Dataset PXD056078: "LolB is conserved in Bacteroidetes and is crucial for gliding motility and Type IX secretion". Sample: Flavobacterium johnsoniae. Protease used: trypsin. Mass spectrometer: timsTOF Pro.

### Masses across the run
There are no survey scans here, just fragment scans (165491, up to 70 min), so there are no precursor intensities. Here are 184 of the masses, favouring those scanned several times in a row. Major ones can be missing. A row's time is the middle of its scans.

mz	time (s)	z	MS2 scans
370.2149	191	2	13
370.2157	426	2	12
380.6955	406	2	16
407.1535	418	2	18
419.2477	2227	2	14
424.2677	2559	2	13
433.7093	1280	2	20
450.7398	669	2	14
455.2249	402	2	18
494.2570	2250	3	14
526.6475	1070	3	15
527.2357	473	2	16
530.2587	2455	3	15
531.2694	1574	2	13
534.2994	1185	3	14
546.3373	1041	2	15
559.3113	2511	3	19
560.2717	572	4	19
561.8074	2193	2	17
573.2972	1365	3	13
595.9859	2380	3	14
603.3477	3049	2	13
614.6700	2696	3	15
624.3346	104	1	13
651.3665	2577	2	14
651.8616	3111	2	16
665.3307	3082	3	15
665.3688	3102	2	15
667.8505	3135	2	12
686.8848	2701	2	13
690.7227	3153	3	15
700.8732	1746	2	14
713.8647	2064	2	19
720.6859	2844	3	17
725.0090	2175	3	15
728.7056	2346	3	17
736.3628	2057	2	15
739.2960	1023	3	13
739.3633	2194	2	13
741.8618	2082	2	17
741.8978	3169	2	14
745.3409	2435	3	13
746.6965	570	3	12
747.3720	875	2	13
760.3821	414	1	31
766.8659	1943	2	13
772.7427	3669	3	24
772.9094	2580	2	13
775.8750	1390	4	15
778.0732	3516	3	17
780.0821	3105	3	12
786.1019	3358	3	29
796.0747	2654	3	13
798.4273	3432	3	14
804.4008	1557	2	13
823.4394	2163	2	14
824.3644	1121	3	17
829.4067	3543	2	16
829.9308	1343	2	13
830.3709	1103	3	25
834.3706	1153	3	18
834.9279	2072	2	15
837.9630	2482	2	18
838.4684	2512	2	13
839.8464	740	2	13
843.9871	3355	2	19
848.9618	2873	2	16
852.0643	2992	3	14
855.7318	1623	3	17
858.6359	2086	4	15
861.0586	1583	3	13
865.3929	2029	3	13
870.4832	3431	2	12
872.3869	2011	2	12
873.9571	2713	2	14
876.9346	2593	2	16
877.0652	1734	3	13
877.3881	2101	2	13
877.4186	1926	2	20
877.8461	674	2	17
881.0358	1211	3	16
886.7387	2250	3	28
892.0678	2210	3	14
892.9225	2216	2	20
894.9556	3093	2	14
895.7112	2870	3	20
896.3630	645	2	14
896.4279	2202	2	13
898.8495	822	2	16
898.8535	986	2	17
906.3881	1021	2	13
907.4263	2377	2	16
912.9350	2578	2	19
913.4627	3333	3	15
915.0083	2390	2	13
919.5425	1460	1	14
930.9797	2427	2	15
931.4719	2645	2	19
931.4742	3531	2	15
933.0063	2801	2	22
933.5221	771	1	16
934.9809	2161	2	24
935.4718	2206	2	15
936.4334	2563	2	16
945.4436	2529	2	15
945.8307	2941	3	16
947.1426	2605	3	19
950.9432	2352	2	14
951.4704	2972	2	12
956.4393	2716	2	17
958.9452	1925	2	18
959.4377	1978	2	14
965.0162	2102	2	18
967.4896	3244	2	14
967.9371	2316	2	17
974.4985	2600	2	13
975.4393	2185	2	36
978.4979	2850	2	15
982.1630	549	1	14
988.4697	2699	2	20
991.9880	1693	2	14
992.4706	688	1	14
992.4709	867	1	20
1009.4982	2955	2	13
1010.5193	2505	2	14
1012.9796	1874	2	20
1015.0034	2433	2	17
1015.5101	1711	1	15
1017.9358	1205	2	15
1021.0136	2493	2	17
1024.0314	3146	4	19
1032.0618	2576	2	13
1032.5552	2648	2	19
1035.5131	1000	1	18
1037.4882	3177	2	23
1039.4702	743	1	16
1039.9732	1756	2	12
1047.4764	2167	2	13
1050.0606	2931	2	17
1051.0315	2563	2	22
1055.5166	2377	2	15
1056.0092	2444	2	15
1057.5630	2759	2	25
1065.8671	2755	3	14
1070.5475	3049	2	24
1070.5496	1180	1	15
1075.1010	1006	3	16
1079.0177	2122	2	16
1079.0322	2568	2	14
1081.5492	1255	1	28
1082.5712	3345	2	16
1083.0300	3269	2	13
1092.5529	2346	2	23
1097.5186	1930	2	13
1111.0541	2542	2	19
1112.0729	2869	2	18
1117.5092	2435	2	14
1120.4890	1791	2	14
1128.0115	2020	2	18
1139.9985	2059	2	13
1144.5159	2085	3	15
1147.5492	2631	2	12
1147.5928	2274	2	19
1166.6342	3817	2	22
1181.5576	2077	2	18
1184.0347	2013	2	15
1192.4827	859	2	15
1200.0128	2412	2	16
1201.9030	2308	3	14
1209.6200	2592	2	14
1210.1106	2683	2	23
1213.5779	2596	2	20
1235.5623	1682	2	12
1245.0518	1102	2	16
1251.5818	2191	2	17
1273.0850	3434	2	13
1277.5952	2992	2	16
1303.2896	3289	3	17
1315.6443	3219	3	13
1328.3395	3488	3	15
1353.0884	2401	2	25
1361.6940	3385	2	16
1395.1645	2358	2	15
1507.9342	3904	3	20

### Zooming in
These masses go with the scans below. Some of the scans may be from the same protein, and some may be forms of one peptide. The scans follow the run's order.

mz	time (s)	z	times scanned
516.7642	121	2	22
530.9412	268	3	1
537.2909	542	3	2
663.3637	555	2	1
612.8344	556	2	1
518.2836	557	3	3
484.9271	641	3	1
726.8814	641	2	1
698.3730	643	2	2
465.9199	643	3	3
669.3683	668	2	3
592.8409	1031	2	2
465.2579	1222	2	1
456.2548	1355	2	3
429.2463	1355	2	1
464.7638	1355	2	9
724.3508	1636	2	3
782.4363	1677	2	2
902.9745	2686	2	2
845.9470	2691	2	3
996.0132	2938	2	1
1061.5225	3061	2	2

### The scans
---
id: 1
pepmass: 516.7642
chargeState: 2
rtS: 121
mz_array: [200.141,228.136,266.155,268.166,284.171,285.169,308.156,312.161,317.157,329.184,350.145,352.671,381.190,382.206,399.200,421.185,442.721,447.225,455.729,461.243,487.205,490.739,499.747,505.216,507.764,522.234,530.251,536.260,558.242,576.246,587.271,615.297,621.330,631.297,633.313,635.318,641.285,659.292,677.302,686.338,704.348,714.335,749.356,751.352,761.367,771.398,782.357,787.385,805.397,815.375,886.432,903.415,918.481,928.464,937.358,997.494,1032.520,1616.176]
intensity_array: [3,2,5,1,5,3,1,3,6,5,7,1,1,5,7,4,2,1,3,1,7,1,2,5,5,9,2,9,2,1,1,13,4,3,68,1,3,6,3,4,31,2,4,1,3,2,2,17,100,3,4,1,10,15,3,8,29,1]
Leading candidate: NITAPHDHK (prob. 99%)
Annotated peaks: 284.171: y2, 399.200: y3, 536.260: y4, 633.313: y5, 317.157: y5^2+, 704.348: y6, 352.671: y6^2+, 805.397: y7, 918.481: y8, 228.136: b2, 329.184: b3, 749.356: b7, 886.432: b8, 381.190: y3-H2O, 615.297: y5-H2O, 308.156: y5-H2O^2+, 686.338: y6-H2O, 787.385: y7-H2O, 312.161: b3-NH3, 382.206: b4-H2O, 200.141: a2, 507.764: precursor-H2O^2+, 1032.520: precursor, 350.145: internal-PHD, 421.185: internal-APHD, 487.205: internal-PHDH

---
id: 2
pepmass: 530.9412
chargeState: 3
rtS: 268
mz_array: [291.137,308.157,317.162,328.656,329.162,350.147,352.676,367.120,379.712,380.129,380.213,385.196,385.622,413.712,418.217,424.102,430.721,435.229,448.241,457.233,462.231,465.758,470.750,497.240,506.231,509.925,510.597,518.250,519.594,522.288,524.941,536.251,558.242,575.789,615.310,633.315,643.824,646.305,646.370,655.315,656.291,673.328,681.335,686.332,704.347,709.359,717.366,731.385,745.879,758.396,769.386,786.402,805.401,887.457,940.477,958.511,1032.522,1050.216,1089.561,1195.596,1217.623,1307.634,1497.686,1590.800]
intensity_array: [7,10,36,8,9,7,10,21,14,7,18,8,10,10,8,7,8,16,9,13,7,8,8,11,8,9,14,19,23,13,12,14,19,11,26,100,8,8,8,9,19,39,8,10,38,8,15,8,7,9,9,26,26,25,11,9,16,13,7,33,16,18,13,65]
Against scan 1, this peptide measures about 558.29 Da heavier. Recurring here: that scan's y4, y5, y5^2+, y6, y6^2+ and y7. Shifted by that mass: that scan's b3 to 887.457 (b8 here), b7 to 1307.634 (b12 here).
Leading candidate: TGNTK(+57.02)NITAPHDHK (prob. 65%); alternatively (+57.02)-TGNTKNITAPHDHK (prob. 5%); alternatively anything else (prob. 30%)
Same sequence; the site is what is uncertain.
Annotated peaks for the first candidate: 536.251: y4, 633.315: y5, 317.162: y5^2+, 704.347: y6, 352.676: y6^2+, 805.401: y7, 1032.522: y9, 1217.623: y10, 673.328: b6, 786.402: b7, 887.457: b8, 958.511: b9, 1307.634: b12, 518.250: y4-H2O, 615.310: y5-H2O, 308.157: y5-H2O^2+, 686.332: y6-H2O, 655.315: b6-H2O, 656.291: b6-NH3, 328.656: b6-NH3^2+, 769.386: b7-NH3, 385.196: b7-NH3^2+, 435.229: b8-H2O^2+, 940.477: b9-H2O, 470.750: b9-H2O^2+, 524.941: precursor-H2O^3+, 1590.800: precursor, 350.147: internal-PHD

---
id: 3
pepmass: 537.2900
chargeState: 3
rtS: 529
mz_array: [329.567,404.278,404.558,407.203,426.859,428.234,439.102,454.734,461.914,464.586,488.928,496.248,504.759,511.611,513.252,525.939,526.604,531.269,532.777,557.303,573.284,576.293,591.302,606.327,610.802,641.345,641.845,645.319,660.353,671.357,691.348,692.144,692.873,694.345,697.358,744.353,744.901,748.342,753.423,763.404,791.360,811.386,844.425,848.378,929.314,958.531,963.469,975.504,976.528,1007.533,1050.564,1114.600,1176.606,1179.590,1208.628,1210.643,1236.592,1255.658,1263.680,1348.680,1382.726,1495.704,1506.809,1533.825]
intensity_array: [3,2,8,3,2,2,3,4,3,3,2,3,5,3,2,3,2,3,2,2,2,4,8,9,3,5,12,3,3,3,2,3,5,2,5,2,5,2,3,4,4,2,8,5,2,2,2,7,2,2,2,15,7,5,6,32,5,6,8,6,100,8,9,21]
Leading candidate: NITAPHDHK(+57.02)HVVGK (prob. 10%); alternatively NITAPHDH(+57.02)KHVVGK (prob. 10%); alternatively NITAPHDHKH(+57.02)VVGK (prob. 10%); alternatively anything else (prob. 70%)
Same sequence; the site is what is uncertain.
Annotated peaks for the first candidate: 976.528: y8, 557.303: y9^2+, 1210.643: y10, 641.345: y11^2+, 1382.726: y12, 958.531: y8-H2O, 1263.680: y11-H2O, 645.319: b11-H2O^2+, 407.203: internal-TAPH

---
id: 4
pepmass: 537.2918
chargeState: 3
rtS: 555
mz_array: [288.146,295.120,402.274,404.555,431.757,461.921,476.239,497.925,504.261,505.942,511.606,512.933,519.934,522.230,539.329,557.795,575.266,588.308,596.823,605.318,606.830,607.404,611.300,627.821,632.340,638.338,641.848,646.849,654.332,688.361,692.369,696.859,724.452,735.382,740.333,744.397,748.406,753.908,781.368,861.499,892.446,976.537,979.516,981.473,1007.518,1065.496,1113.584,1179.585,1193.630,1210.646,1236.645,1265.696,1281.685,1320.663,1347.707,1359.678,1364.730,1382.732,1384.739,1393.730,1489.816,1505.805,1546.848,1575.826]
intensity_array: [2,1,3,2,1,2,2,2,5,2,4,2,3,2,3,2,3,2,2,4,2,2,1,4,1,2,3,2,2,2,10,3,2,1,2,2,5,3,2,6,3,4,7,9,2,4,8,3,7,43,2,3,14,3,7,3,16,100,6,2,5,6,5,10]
Compared with scan 1, this peptide measures about 577.34 Da heavier. Moved by the same mass: scan 1's y2 to 861.499 (y7 here), y3 to 976.537 (y8 here), y4 to 1113.584 (y9 here), y5 to 1210.646 (y10 here), y6 to 1281.685 (y11 here).
Leading candidate: NITAPHDHK(+57.02)HVVGK (prob. 65%); alternatively NITAPHDH(+57.02)KHVVGK (prob. 5%); alternatively anything else (prob. 30%)
Same sequence; the site is what is uncertain.
Annotated peaks for the first candidate: 402.274: y4, 539.329: y5, 724.452: y6, 861.499: y7, 976.537: y8, 1113.584: y9, 1210.646: y10, 1281.685: y11, 1382.732: y12, 748.406: y13^2+, 654.332: b11^2+, 1193.630: y10-NH3, 596.823: y10-H2O^2+, 632.340: y11-H2O^2+, 1364.730: y12-H2O, 575.266: internal-HDHK(+57.02)

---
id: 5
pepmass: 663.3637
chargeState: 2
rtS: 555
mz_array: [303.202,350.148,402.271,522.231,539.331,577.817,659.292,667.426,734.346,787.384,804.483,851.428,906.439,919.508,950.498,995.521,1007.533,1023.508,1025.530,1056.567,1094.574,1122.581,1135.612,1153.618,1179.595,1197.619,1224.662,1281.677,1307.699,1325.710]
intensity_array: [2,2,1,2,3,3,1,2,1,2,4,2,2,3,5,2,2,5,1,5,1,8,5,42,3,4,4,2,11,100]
Leading candidate: TAPHDHKHVVGK (prob. 99%)
Annotated peaks: 303.202: y3, 402.271: y4, 539.331: y5, 667.426: y6, 804.483: y7, 919.508: y8, 1056.567: y9, 1153.618: y10, 1224.662: y11, 522.231: b5, 659.292: b6, 787.384: b7, 1023.508: b9, 1122.581: b10, 1179.595: b11, 1135.612: y10-H2O, 906.439: b8-H2O, 995.521: a9, 1325.710: precursor, 350.148: internal-PHD

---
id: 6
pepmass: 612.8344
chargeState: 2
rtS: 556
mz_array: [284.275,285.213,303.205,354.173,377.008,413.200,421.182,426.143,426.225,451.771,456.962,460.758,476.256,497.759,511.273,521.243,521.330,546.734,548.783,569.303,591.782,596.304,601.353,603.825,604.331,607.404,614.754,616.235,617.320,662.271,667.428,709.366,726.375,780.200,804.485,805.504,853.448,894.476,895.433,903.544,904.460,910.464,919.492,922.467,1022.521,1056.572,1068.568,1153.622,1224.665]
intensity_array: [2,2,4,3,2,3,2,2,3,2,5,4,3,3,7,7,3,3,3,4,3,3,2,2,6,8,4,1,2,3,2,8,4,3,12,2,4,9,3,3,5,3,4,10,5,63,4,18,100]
Relative to scan 5, this peptide measures about 101.06 Da lighter. Shared peaks include that scan's y3, y6, y7, y9 and y10. Moved by the same mass: that scan's b5 to 421.182 (b4 here), b9 to 922.467 (b8 here).
Leading candidate: APHDHKHVVGK (prob. 99%)
Annotated peaks: 303.205: y3, 667.428: y6, 804.485: y7, 1056.572: y9, 1153.622: y10, 421.182: b4, 922.467: b8, 511.273: b9^2+, 904.460: b8-H2O, 894.476: a8, 603.825: precursor-H2O^2+, 604.331: precursor-NH3^2+, 1224.665: precursor

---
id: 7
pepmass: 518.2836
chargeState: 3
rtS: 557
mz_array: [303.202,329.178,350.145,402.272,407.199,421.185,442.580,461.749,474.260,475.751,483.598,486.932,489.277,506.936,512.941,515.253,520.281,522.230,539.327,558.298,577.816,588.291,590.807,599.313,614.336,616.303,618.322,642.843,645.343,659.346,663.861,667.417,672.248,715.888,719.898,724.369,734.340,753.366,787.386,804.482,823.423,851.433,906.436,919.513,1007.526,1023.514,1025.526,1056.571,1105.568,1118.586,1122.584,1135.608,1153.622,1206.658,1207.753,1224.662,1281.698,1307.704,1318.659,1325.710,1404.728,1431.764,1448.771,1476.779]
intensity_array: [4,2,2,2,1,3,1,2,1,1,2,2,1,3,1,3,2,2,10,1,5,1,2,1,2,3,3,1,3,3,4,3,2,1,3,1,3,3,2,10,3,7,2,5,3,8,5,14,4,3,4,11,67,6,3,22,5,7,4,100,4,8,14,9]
Relative to scan 5, this peptide measures about 227.12 Da heavier. Recurring here: scan 5's y4, y5, y6, y7, y8, y9, y10 and y11.
Leading candidate: NITAPHDHKHVVGK (prob. 99%)
Annotated peaks: 303.202: y3, 402.272: y4, 539.327: y5, 667.417: y6, 804.482: y7, 919.513: y8, 1056.571: y9, 1153.622: y10, 1224.662: y11, 1325.710: y12, 719.898: y13^2+, 329.178: b3, 520.281: y9-NH3^2+, 1135.608: y10-H2O, 1206.658: y11-H2O, 1307.704: y12-H2O, 350.145: internal-PHD, 421.185: internal-APHD

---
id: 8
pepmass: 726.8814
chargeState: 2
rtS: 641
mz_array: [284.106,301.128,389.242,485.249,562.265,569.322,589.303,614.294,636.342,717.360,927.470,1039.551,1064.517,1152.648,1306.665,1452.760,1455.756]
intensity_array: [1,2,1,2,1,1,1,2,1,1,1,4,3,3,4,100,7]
Leading candidate: YHLAEK(+57.02)QHIEK (prob. 70%); alternatively anything else (prob. 30%)
Annotated peaks: 389.242: y3, 1039.551: y8, 1152.648: y9, 301.128: b2, 485.249: b4, 614.294: b5, 927.470: b7, 1064.517: b8, 589.303: b9^2+, 1306.665: b10, 636.342: y5-H2O, 1452.760: precursor

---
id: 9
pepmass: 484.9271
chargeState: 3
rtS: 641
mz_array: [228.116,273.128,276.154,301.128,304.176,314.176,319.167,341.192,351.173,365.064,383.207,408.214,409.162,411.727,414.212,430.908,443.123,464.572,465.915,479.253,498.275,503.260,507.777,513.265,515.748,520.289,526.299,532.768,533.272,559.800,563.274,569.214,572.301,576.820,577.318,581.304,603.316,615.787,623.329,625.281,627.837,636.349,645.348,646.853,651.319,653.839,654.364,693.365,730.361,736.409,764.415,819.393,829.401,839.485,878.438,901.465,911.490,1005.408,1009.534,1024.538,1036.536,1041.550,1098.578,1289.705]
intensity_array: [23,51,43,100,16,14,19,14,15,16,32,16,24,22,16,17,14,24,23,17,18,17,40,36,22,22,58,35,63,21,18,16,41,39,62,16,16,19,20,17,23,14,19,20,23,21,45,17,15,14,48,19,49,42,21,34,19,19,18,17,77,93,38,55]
Leading candidate: YHLAEK(+57.02)QHIEK (prob. 75%); alternatively anything else (prob. 25%)
Annotated peaks: 276.154: y2, 526.299: y4, 654.364: y5, 839.485: y6, 520.289: y8^2+, 576.820: y9^2+, 1289.705: y10, 645.348: y10^2+, 301.128: b2, 414.212: b3, 532.768: b8^2+, 653.839: b10^2+, 636.349: y5-H2O, 319.167: y5-NH3^2+, 411.727: y6-NH3^2+, 479.253: precursor-NH3^3+

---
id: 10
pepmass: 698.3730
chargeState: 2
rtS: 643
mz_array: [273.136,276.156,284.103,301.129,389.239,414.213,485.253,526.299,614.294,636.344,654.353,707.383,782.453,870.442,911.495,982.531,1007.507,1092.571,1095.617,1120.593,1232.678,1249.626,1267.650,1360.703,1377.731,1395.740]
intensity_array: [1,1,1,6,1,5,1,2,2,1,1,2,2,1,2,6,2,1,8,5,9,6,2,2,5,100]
Leading candidate: YHLAEKQHIEK (prob. 99%)
Annotated peaks: 276.156: y2, 389.239: y3, 526.299: y4, 654.353: y5, 782.453: y6, 911.495: y7, 982.531: y8, 1095.617: y9, 1232.678: y10, 301.129: b2, 414.213: b3, 485.253: b4, 614.294: b5, 870.442: b7, 1007.507: b8, 1120.593: b9, 1249.626: b10, 636.344: y5-H2O, 273.136: a2, 1395.740: precursor

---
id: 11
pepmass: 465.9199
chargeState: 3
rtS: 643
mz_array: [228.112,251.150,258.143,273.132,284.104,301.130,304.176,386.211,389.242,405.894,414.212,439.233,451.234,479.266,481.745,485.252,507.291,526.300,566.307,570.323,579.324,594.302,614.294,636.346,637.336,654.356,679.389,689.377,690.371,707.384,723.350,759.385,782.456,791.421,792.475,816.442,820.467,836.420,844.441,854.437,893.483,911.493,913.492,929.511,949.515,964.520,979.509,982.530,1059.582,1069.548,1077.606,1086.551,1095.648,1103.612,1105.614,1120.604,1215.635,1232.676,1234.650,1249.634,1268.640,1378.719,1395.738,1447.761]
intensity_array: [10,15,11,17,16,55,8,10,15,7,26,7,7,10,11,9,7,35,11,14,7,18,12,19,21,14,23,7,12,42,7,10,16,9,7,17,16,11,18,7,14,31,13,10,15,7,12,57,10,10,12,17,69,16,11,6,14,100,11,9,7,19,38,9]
The same neutral mass as scan 10, at another charge and at about the same time. Recurring here: scan 10's b10, y3, y4, y5, y6, y7, y8 and y10.
Leading candidate: YHLAEKQHIEK (prob. 99%)
Annotated peaks: 389.242: y3, 526.300: y4, 654.356: y5, 782.456: y6, 911.493: y7, 982.530: y8, 1232.676: y10, 301.130: b2, 414.212: b3, 485.252: b4, 614.294: b5, 1120.604: b9, 1249.634: b10, 258.143: y2-H2O, 636.346: y5-H2O, 637.336: y5-NH3, 893.483: y7-H2O, 964.520: y8-H2O, 1077.606: y9-H2O, 1215.635: y10-NH3, 273.132: a2, 1395.738: precursor, 251.150: internal-HL, 451.234: internal-HLAE

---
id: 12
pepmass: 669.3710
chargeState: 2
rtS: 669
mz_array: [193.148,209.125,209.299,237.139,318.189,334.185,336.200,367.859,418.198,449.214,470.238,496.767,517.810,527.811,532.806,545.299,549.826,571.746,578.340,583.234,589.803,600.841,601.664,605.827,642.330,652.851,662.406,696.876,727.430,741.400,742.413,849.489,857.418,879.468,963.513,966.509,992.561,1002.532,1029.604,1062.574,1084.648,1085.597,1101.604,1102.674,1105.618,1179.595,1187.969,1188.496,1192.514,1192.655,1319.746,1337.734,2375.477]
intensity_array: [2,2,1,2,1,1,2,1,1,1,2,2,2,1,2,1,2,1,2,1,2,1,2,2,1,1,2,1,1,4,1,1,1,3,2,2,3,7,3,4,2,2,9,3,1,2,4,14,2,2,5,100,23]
Leading candidate: HVVGK(+57.02)YHLAEK (prob. 40%); alternatively anything else (prob. 60%)
Annotated peaks: 1002.532: y8, 1101.604: y9, 600.841: y10^2+, 237.139: b2, 336.200: b3, 578.340: b5, 741.400: b6, 1062.574: b9, 318.189: b3-H2O, 1337.734: precursor

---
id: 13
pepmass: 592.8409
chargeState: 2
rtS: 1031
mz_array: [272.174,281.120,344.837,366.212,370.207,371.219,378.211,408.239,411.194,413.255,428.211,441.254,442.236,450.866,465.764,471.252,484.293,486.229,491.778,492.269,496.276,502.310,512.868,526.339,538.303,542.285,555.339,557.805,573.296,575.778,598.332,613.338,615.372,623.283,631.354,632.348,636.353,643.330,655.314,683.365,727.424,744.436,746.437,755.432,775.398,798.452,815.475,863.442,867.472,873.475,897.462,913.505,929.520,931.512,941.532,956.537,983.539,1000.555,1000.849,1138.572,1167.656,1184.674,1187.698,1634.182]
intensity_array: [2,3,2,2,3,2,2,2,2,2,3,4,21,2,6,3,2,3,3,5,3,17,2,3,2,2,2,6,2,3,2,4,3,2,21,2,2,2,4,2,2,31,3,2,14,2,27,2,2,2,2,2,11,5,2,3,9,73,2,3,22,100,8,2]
Leading candidate: AIANALEARQK (prob. 99%)
Annotated peaks: 502.310: y4, 631.354: y5, 744.436: y6, 815.475: y7, 408.239: y7^2+, 929.520: y8, 1000.555: y9, 370.207: b4, 683.365: b7, 613.338: y5-H2O, 798.452: y7-NH3, 983.539: y9-NH3, 491.778: y9-H2O^2+, 492.269: y9-NH3^2+, 1184.674: precursor, 428.211: internal-NALE

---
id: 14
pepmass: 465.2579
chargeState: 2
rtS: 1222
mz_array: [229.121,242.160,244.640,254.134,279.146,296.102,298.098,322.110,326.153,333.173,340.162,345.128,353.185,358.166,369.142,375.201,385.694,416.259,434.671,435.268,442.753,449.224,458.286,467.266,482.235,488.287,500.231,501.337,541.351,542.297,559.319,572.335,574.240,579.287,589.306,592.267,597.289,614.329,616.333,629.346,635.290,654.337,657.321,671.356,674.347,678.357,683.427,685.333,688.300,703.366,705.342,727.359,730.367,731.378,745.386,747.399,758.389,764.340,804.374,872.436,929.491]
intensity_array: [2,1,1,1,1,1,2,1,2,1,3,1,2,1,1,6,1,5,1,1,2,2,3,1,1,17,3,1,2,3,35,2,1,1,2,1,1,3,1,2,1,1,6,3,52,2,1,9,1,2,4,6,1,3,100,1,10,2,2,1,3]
Leading candidate: AIAN(+0.98)ALEAR (prob. 99%)
Annotated peaks: 375.201: y3, 488.287: y4, 559.319: y5, 674.347: y6, 745.386: y7, 358.166: y3-NH3, 542.297: y5-NH3, 657.321: y6-NH3, 353.185: b4-H2O

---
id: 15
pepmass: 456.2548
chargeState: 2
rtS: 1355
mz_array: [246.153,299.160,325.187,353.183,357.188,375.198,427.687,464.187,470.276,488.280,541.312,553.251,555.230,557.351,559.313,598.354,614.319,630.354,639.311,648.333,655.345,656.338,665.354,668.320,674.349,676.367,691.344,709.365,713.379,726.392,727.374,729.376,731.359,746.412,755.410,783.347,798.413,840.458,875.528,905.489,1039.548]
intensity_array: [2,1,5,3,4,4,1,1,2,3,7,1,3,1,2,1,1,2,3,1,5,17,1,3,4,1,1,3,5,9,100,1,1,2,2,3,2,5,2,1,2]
Against scan 14, the neutral mass is about 18.01 Da lighter. Recurring here: scan 14's y3, y4 and y5. Shifted by that mass: that scan's y6 to 656.338, y7 to 727.374.
Leading candidate: AIAN(-17.03)ALEAR (prob. 75%); alternatively anything else (prob. 25%)
Annotated peaks: 246.153: y2, 375.198: y3, 488.280: y4, 559.313: y5, 656.338: y6, 727.374: y7, 840.458: y8, 353.183: b4, 357.188: y3-H2O, 470.276: y4-H2O, 541.312: y5-H2O, 639.311: y6-NH3, 709.365: y7-H2O, 648.333: b7-H2O, 325.187: a4

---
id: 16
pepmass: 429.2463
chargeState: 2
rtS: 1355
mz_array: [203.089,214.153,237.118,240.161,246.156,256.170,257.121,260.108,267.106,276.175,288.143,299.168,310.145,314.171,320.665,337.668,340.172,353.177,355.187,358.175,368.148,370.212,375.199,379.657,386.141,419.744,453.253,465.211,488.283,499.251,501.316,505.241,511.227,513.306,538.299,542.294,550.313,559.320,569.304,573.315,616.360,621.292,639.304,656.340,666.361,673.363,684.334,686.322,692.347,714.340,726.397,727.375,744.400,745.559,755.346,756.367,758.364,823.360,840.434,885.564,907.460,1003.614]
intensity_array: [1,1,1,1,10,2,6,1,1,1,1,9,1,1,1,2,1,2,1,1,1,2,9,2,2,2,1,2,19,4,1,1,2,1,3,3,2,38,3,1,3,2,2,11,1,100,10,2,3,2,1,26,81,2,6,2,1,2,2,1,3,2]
Compared with scan 14, this peptide measures about 72.02 Da lighter. The peaks in common include scan 14's y3, y4 and y5. Moved by the same mass: scan 14's y7 to 673.363 (y6 here).
Leading candidate: IANALEAR (prob. 99%)
Annotated peaks: 246.156: y2, 375.199: y3, 488.283: y4, 559.320: y5, 673.363: y6, 744.400: y7, 299.168: b3, 370.212: b4, 358.175: y3-NH3, 542.294: y5-NH3, 656.340: y6-NH3, 727.375: y7-NH3, 314.171: internal-ALE

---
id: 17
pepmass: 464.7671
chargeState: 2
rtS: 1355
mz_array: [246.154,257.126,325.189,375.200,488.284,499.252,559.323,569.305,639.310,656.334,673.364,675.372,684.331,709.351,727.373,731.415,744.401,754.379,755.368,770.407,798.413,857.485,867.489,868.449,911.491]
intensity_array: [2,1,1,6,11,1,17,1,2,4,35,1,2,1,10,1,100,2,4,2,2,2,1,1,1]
Compared with scan 14, the neutral mass is about 0.98 Da lighter. Recurring here: scan 14's y3, y4 and y5. Moved by the same mass: that scan's y6 to 673.364, y7 to 744.401.
Leading candidate: AIANALEAR (prob. 99%)
Annotated peaks: 246.154: y2, 375.200: y3, 488.284: y4, 559.323: y5, 673.364: y6, 744.401: y7, 857.485: y8, 656.334: y6-NH3, 727.373: y7-NH3, 257.126: internal-ANA

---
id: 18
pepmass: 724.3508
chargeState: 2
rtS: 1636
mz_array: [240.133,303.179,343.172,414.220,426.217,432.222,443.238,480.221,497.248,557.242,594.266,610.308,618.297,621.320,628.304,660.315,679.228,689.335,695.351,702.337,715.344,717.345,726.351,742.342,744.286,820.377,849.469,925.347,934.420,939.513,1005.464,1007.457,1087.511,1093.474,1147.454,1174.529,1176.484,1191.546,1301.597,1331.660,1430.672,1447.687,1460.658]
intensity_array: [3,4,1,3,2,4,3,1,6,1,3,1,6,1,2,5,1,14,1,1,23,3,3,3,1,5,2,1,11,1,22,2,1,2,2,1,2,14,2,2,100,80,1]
Leading candidate: QKWANMAWEQR (prob. 99%)
Annotated peaks: 303.179: y2, 432.222: y3, 618.297: y4, 689.335: y5, 820.377: y6, 934.420: y7, 1005.464: y8, 1191.546: y9, 660.315: y10^2+, 443.238: b3, 1174.529: y9-NH3, 1301.597: y10-H2O, 240.133: b2-NH3, 426.217: b3-NH3, 497.248: b4-NH3, 610.308: b5-H2O, 742.342: b6-NH3, 715.344: precursor-H2O^2+, 1447.687: precursor

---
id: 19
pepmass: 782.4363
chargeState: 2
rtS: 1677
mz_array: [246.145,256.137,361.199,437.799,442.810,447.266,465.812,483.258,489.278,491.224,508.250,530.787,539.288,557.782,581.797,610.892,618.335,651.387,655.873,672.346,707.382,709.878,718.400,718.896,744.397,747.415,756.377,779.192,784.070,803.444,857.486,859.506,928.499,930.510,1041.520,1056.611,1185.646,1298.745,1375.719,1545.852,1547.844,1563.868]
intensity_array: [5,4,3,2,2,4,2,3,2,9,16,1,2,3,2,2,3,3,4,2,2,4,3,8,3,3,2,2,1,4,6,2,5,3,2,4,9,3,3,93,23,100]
Leading candidate: QHIEKAIANALEAR (prob. 90%)
Annotated peaks: 744.397: y7, 857.486: y8, 1056.611: y10, 1185.646: y11, 1298.745: y12, 718.400: y13^2+, 508.250: b4, 707.382: b6, 361.199: b3-H2O, 491.224: b4-NH3, 618.335: b5-H2O, 803.444: b7-NH3

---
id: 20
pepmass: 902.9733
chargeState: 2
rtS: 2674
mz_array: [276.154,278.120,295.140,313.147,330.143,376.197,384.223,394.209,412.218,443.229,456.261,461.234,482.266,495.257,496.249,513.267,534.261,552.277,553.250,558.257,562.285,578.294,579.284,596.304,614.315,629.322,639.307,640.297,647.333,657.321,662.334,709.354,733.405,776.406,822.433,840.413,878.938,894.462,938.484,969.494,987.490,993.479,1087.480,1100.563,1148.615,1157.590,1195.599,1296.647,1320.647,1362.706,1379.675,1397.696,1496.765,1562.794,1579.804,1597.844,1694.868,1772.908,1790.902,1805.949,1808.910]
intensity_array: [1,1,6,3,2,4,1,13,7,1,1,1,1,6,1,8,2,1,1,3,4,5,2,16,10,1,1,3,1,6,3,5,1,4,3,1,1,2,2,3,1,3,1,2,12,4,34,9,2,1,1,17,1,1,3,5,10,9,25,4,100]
Leading candidate: NSQIDVPLYIGSEEIK (prob. 85%); alternatively anything else (prob. 15%)
Annotated peaks: 662.334: y6, 938.484: y8, 1148.615: y10, 1362.706: y12, 330.143: b3, 443.229: b4, 558.257: b5, 657.321: b6, 461.234: y8-NH3^2+, 639.307: b6-H2O, 640.297: b6-NH3, 629.322: a6, 894.462: precursor-NH3^2+

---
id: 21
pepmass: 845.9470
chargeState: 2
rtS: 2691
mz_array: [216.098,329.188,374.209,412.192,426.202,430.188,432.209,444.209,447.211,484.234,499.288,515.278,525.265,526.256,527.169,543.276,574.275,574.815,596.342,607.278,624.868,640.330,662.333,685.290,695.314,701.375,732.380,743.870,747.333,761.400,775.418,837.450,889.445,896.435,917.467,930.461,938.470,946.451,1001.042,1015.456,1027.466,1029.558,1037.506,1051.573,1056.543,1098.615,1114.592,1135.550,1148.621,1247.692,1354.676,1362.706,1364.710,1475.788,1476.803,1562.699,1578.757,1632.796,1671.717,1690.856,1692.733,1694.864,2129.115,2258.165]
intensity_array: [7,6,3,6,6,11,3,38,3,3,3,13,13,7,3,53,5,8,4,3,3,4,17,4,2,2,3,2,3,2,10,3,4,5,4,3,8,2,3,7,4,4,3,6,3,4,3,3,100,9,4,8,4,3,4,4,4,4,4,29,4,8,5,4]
Compared with scan 20, the neutral mass is about 114.05 Da lighter. The peaks in common include that scan's y6, y8, y10 and y12. Moved by the same mass: scan 20's b5 to 444.209 (b4 here), b6 to 543.276 (b5 here).
Leading candidate: SQIDVPLYIGSEEIK (prob. 99%)
Annotated peaks: 662.333: y6, 775.418: y7, 938.470: y8, 1051.573: y9, 1148.621: y10, 574.815: y10^2+, 1247.692: y11, 1362.706: y12, 1475.788: y13, 216.098: b2, 329.188: b3, 444.209: b4, 543.276: b5, 640.330: b6, 1029.558: b9, 426.202: b4-H2O, 525.265: b5-H2O, 526.256: b5-NH3, 837.450: precursor-NH3^2+, 374.209: internal-PLY, 1476.803: y13 13C

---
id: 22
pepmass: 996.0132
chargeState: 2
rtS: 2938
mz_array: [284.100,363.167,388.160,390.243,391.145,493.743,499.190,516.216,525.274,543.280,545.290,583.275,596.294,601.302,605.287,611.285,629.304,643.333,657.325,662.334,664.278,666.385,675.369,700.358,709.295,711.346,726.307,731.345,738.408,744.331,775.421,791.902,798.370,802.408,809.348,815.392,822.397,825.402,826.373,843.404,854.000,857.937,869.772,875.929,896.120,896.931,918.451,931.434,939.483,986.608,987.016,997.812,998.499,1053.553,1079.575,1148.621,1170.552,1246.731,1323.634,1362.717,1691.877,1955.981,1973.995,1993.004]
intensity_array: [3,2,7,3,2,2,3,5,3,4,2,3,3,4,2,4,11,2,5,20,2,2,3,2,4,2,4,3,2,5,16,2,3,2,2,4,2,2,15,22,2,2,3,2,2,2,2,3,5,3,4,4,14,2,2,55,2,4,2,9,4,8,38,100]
Compared with scan 20, this peptide measures about 186.08 Da heavier. The peaks in common include that scan's y6, y10 and y12. Shifted by that mass: scan 20's b3 to 516.216 (b4 here), b4 to 629.304 (b5 here), b5 to 744.331 (b6 here), b6 to 843.404 (b7 here).
Leading candidate: WNSQIDVPLYIGSEEIK (prob. 99%)
Annotated peaks: 662.334: y6, 775.421: y7, 1148.621: y10, 1362.717: y12, 738.408: y13^2+, 388.160: b3, 516.216: b4, 629.304: b5, 744.331: b6, 843.404: b7, 1053.553: b9, 284.100: b2-NH3, 499.190: b4-NH3, 611.285: b5-H2O, 726.307: b6-H2O, 825.402: b7-H2O, 826.373: b7-NH3, 987.016: precursor-H2O^2+

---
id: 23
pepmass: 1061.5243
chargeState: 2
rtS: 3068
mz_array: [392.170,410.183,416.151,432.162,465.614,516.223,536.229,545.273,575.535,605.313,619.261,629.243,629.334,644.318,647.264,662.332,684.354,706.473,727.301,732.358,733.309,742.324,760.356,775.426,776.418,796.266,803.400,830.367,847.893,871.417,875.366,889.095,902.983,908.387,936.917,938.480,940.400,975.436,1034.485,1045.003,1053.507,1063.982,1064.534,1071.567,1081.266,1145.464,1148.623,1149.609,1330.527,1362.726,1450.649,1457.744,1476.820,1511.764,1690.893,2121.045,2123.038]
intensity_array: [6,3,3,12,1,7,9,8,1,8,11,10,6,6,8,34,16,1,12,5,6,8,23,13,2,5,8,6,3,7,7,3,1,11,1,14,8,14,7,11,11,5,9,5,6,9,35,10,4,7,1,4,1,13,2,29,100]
Compared with scan 22, this peptide measures about 131.02 Da heavier. Recurring here: scan 22's y6, y7, y10 and y12. Shifted by that mass: scan 22's b6 to 875.366 (b7 here).
Leading candidate: MWNSQIDVPLYIGSEEIK (prob. 99%)
Annotated peaks: 605.313: y5, 662.332: y6, 775.426: y7, 938.480: y8, 1148.623: y10, 1362.726: y12, 1690.893: y15, 902.983: y16^2+, 432.162: b3, 647.264: b5, 760.356: b6, 875.366: b7, 644.318: y6-H2O, 629.243: b5-H2O, 742.324: b6-H2O, 516.223: internal-WNSQ

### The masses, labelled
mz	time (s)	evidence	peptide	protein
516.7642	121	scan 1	NITAPHDHK	L-glutamate gamma-semialdehyde dehydrogenase (A0A1M5FX64)
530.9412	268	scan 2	TGNTK(+57.02)NITAPHDHK (uncertain)	L-glutamate gamma-semialdehyde dehydrogenase (A0A1M5FX64), if the peptide is right
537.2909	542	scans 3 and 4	NITAPHDHK(+57.02)HVVGK (uncertain)	L-glutamate gamma-semialdehyde dehydrogenase (A0A1M5FX64), if the peptide is right
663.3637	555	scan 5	TAPHDHKHVVGK	L-glutamate gamma-semialdehyde dehydrogenase (A0A1M5FX64)
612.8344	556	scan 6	APHDHKHVVGK	L-glutamate gamma-semialdehyde dehydrogenase (A0A1M5FX64)
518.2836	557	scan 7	NITAPHDHKHVVGK	L-glutamate gamma-semialdehyde dehydrogenase (A0A1M5FX64)
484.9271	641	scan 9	YHLAEK(+57.02)QHIEK (uncertain)	L-glutamate gamma-semialdehyde dehydrogenase (A0A1M5FX64), if the peptide is right
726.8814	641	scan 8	YHLAEK(+57.02)QHIEK (uncertain)	L-glutamate gamma-semialdehyde dehydrogenase (A0A1M5FX64), if the peptide is right
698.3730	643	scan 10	YHLAEKQHIEK	L-glutamate gamma-semialdehyde dehydrogenase (A0A1M5FX64)
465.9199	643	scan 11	YHLAEKQHIEK	L-glutamate gamma-semialdehyde dehydrogenase (A0A1M5FX64)
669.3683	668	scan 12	HVVGK(+57.02)YHLAEK (only a guess)	L-glutamate gamma-semialdehyde dehydrogenase (A0A1M5FX64), if the peptide is right
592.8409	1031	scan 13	AIANALEARQK	L-glutamate gamma-semialdehyde dehydrogenase (A0A1M5FX64)
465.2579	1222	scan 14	AIAN(+0.98)ALEAR	L-glutamate gamma-semialdehyde dehydrogenase (A0A1M5FX64)
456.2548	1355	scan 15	AIAN(-17.03)ALEAR (uncertain)	L-glutamate gamma-semialdehyde dehydrogenase (A0A1M5FX64), if the peptide is right
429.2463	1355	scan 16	IANALEAR	L-glutamate gamma-semialdehyde dehydrogenase (A0A1M5FX64)
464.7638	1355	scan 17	AIANALEAR	L-glutamate gamma-semialdehyde dehydrogenase (A0A1M5FX64)
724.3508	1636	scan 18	QKWANMAWEQR	L-glutamate gamma-semialdehyde dehydrogenase (A0A1M5FX64)
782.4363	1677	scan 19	QHIEKAIANALEAR	L-glutamate gamma-semialdehyde dehydrogenase (A0A1M5FX64)
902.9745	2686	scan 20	NSQIDVPLYIGSEEIK	L-glutamate gamma-semialdehyde dehydrogenase (A0A1M5FX64)
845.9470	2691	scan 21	SQIDVPLYIGSEEIK	L-glutamate gamma-semialdehyde dehydrogenase (A0A1M5FX64)
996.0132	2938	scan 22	WNSQIDVPLYIGSEEIK	L-glutamate gamma-semialdehyde dehydrogenase (A0A1M5FX64)
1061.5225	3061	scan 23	MWNSQIDVPLYIGSEEIK	L-glutamate gamma-semialdehyde dehydrogenase (A0A1M5FX64)

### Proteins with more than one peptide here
- Scans 1, 5, 6, 7, 10, 11, 13, 14, 16, 17, 18, 19, 20, 21, 22 and 23: 14 peptides of L-glutamate gamma-semialdehyde dehydrogenase (SAMN05444388_101152, A0A1M5FX64). These scans cover residues 36-53 and 59-103 of its 541 residues. Scans 2, 3, 4, 8, 9, 12 and 15 may belong here too.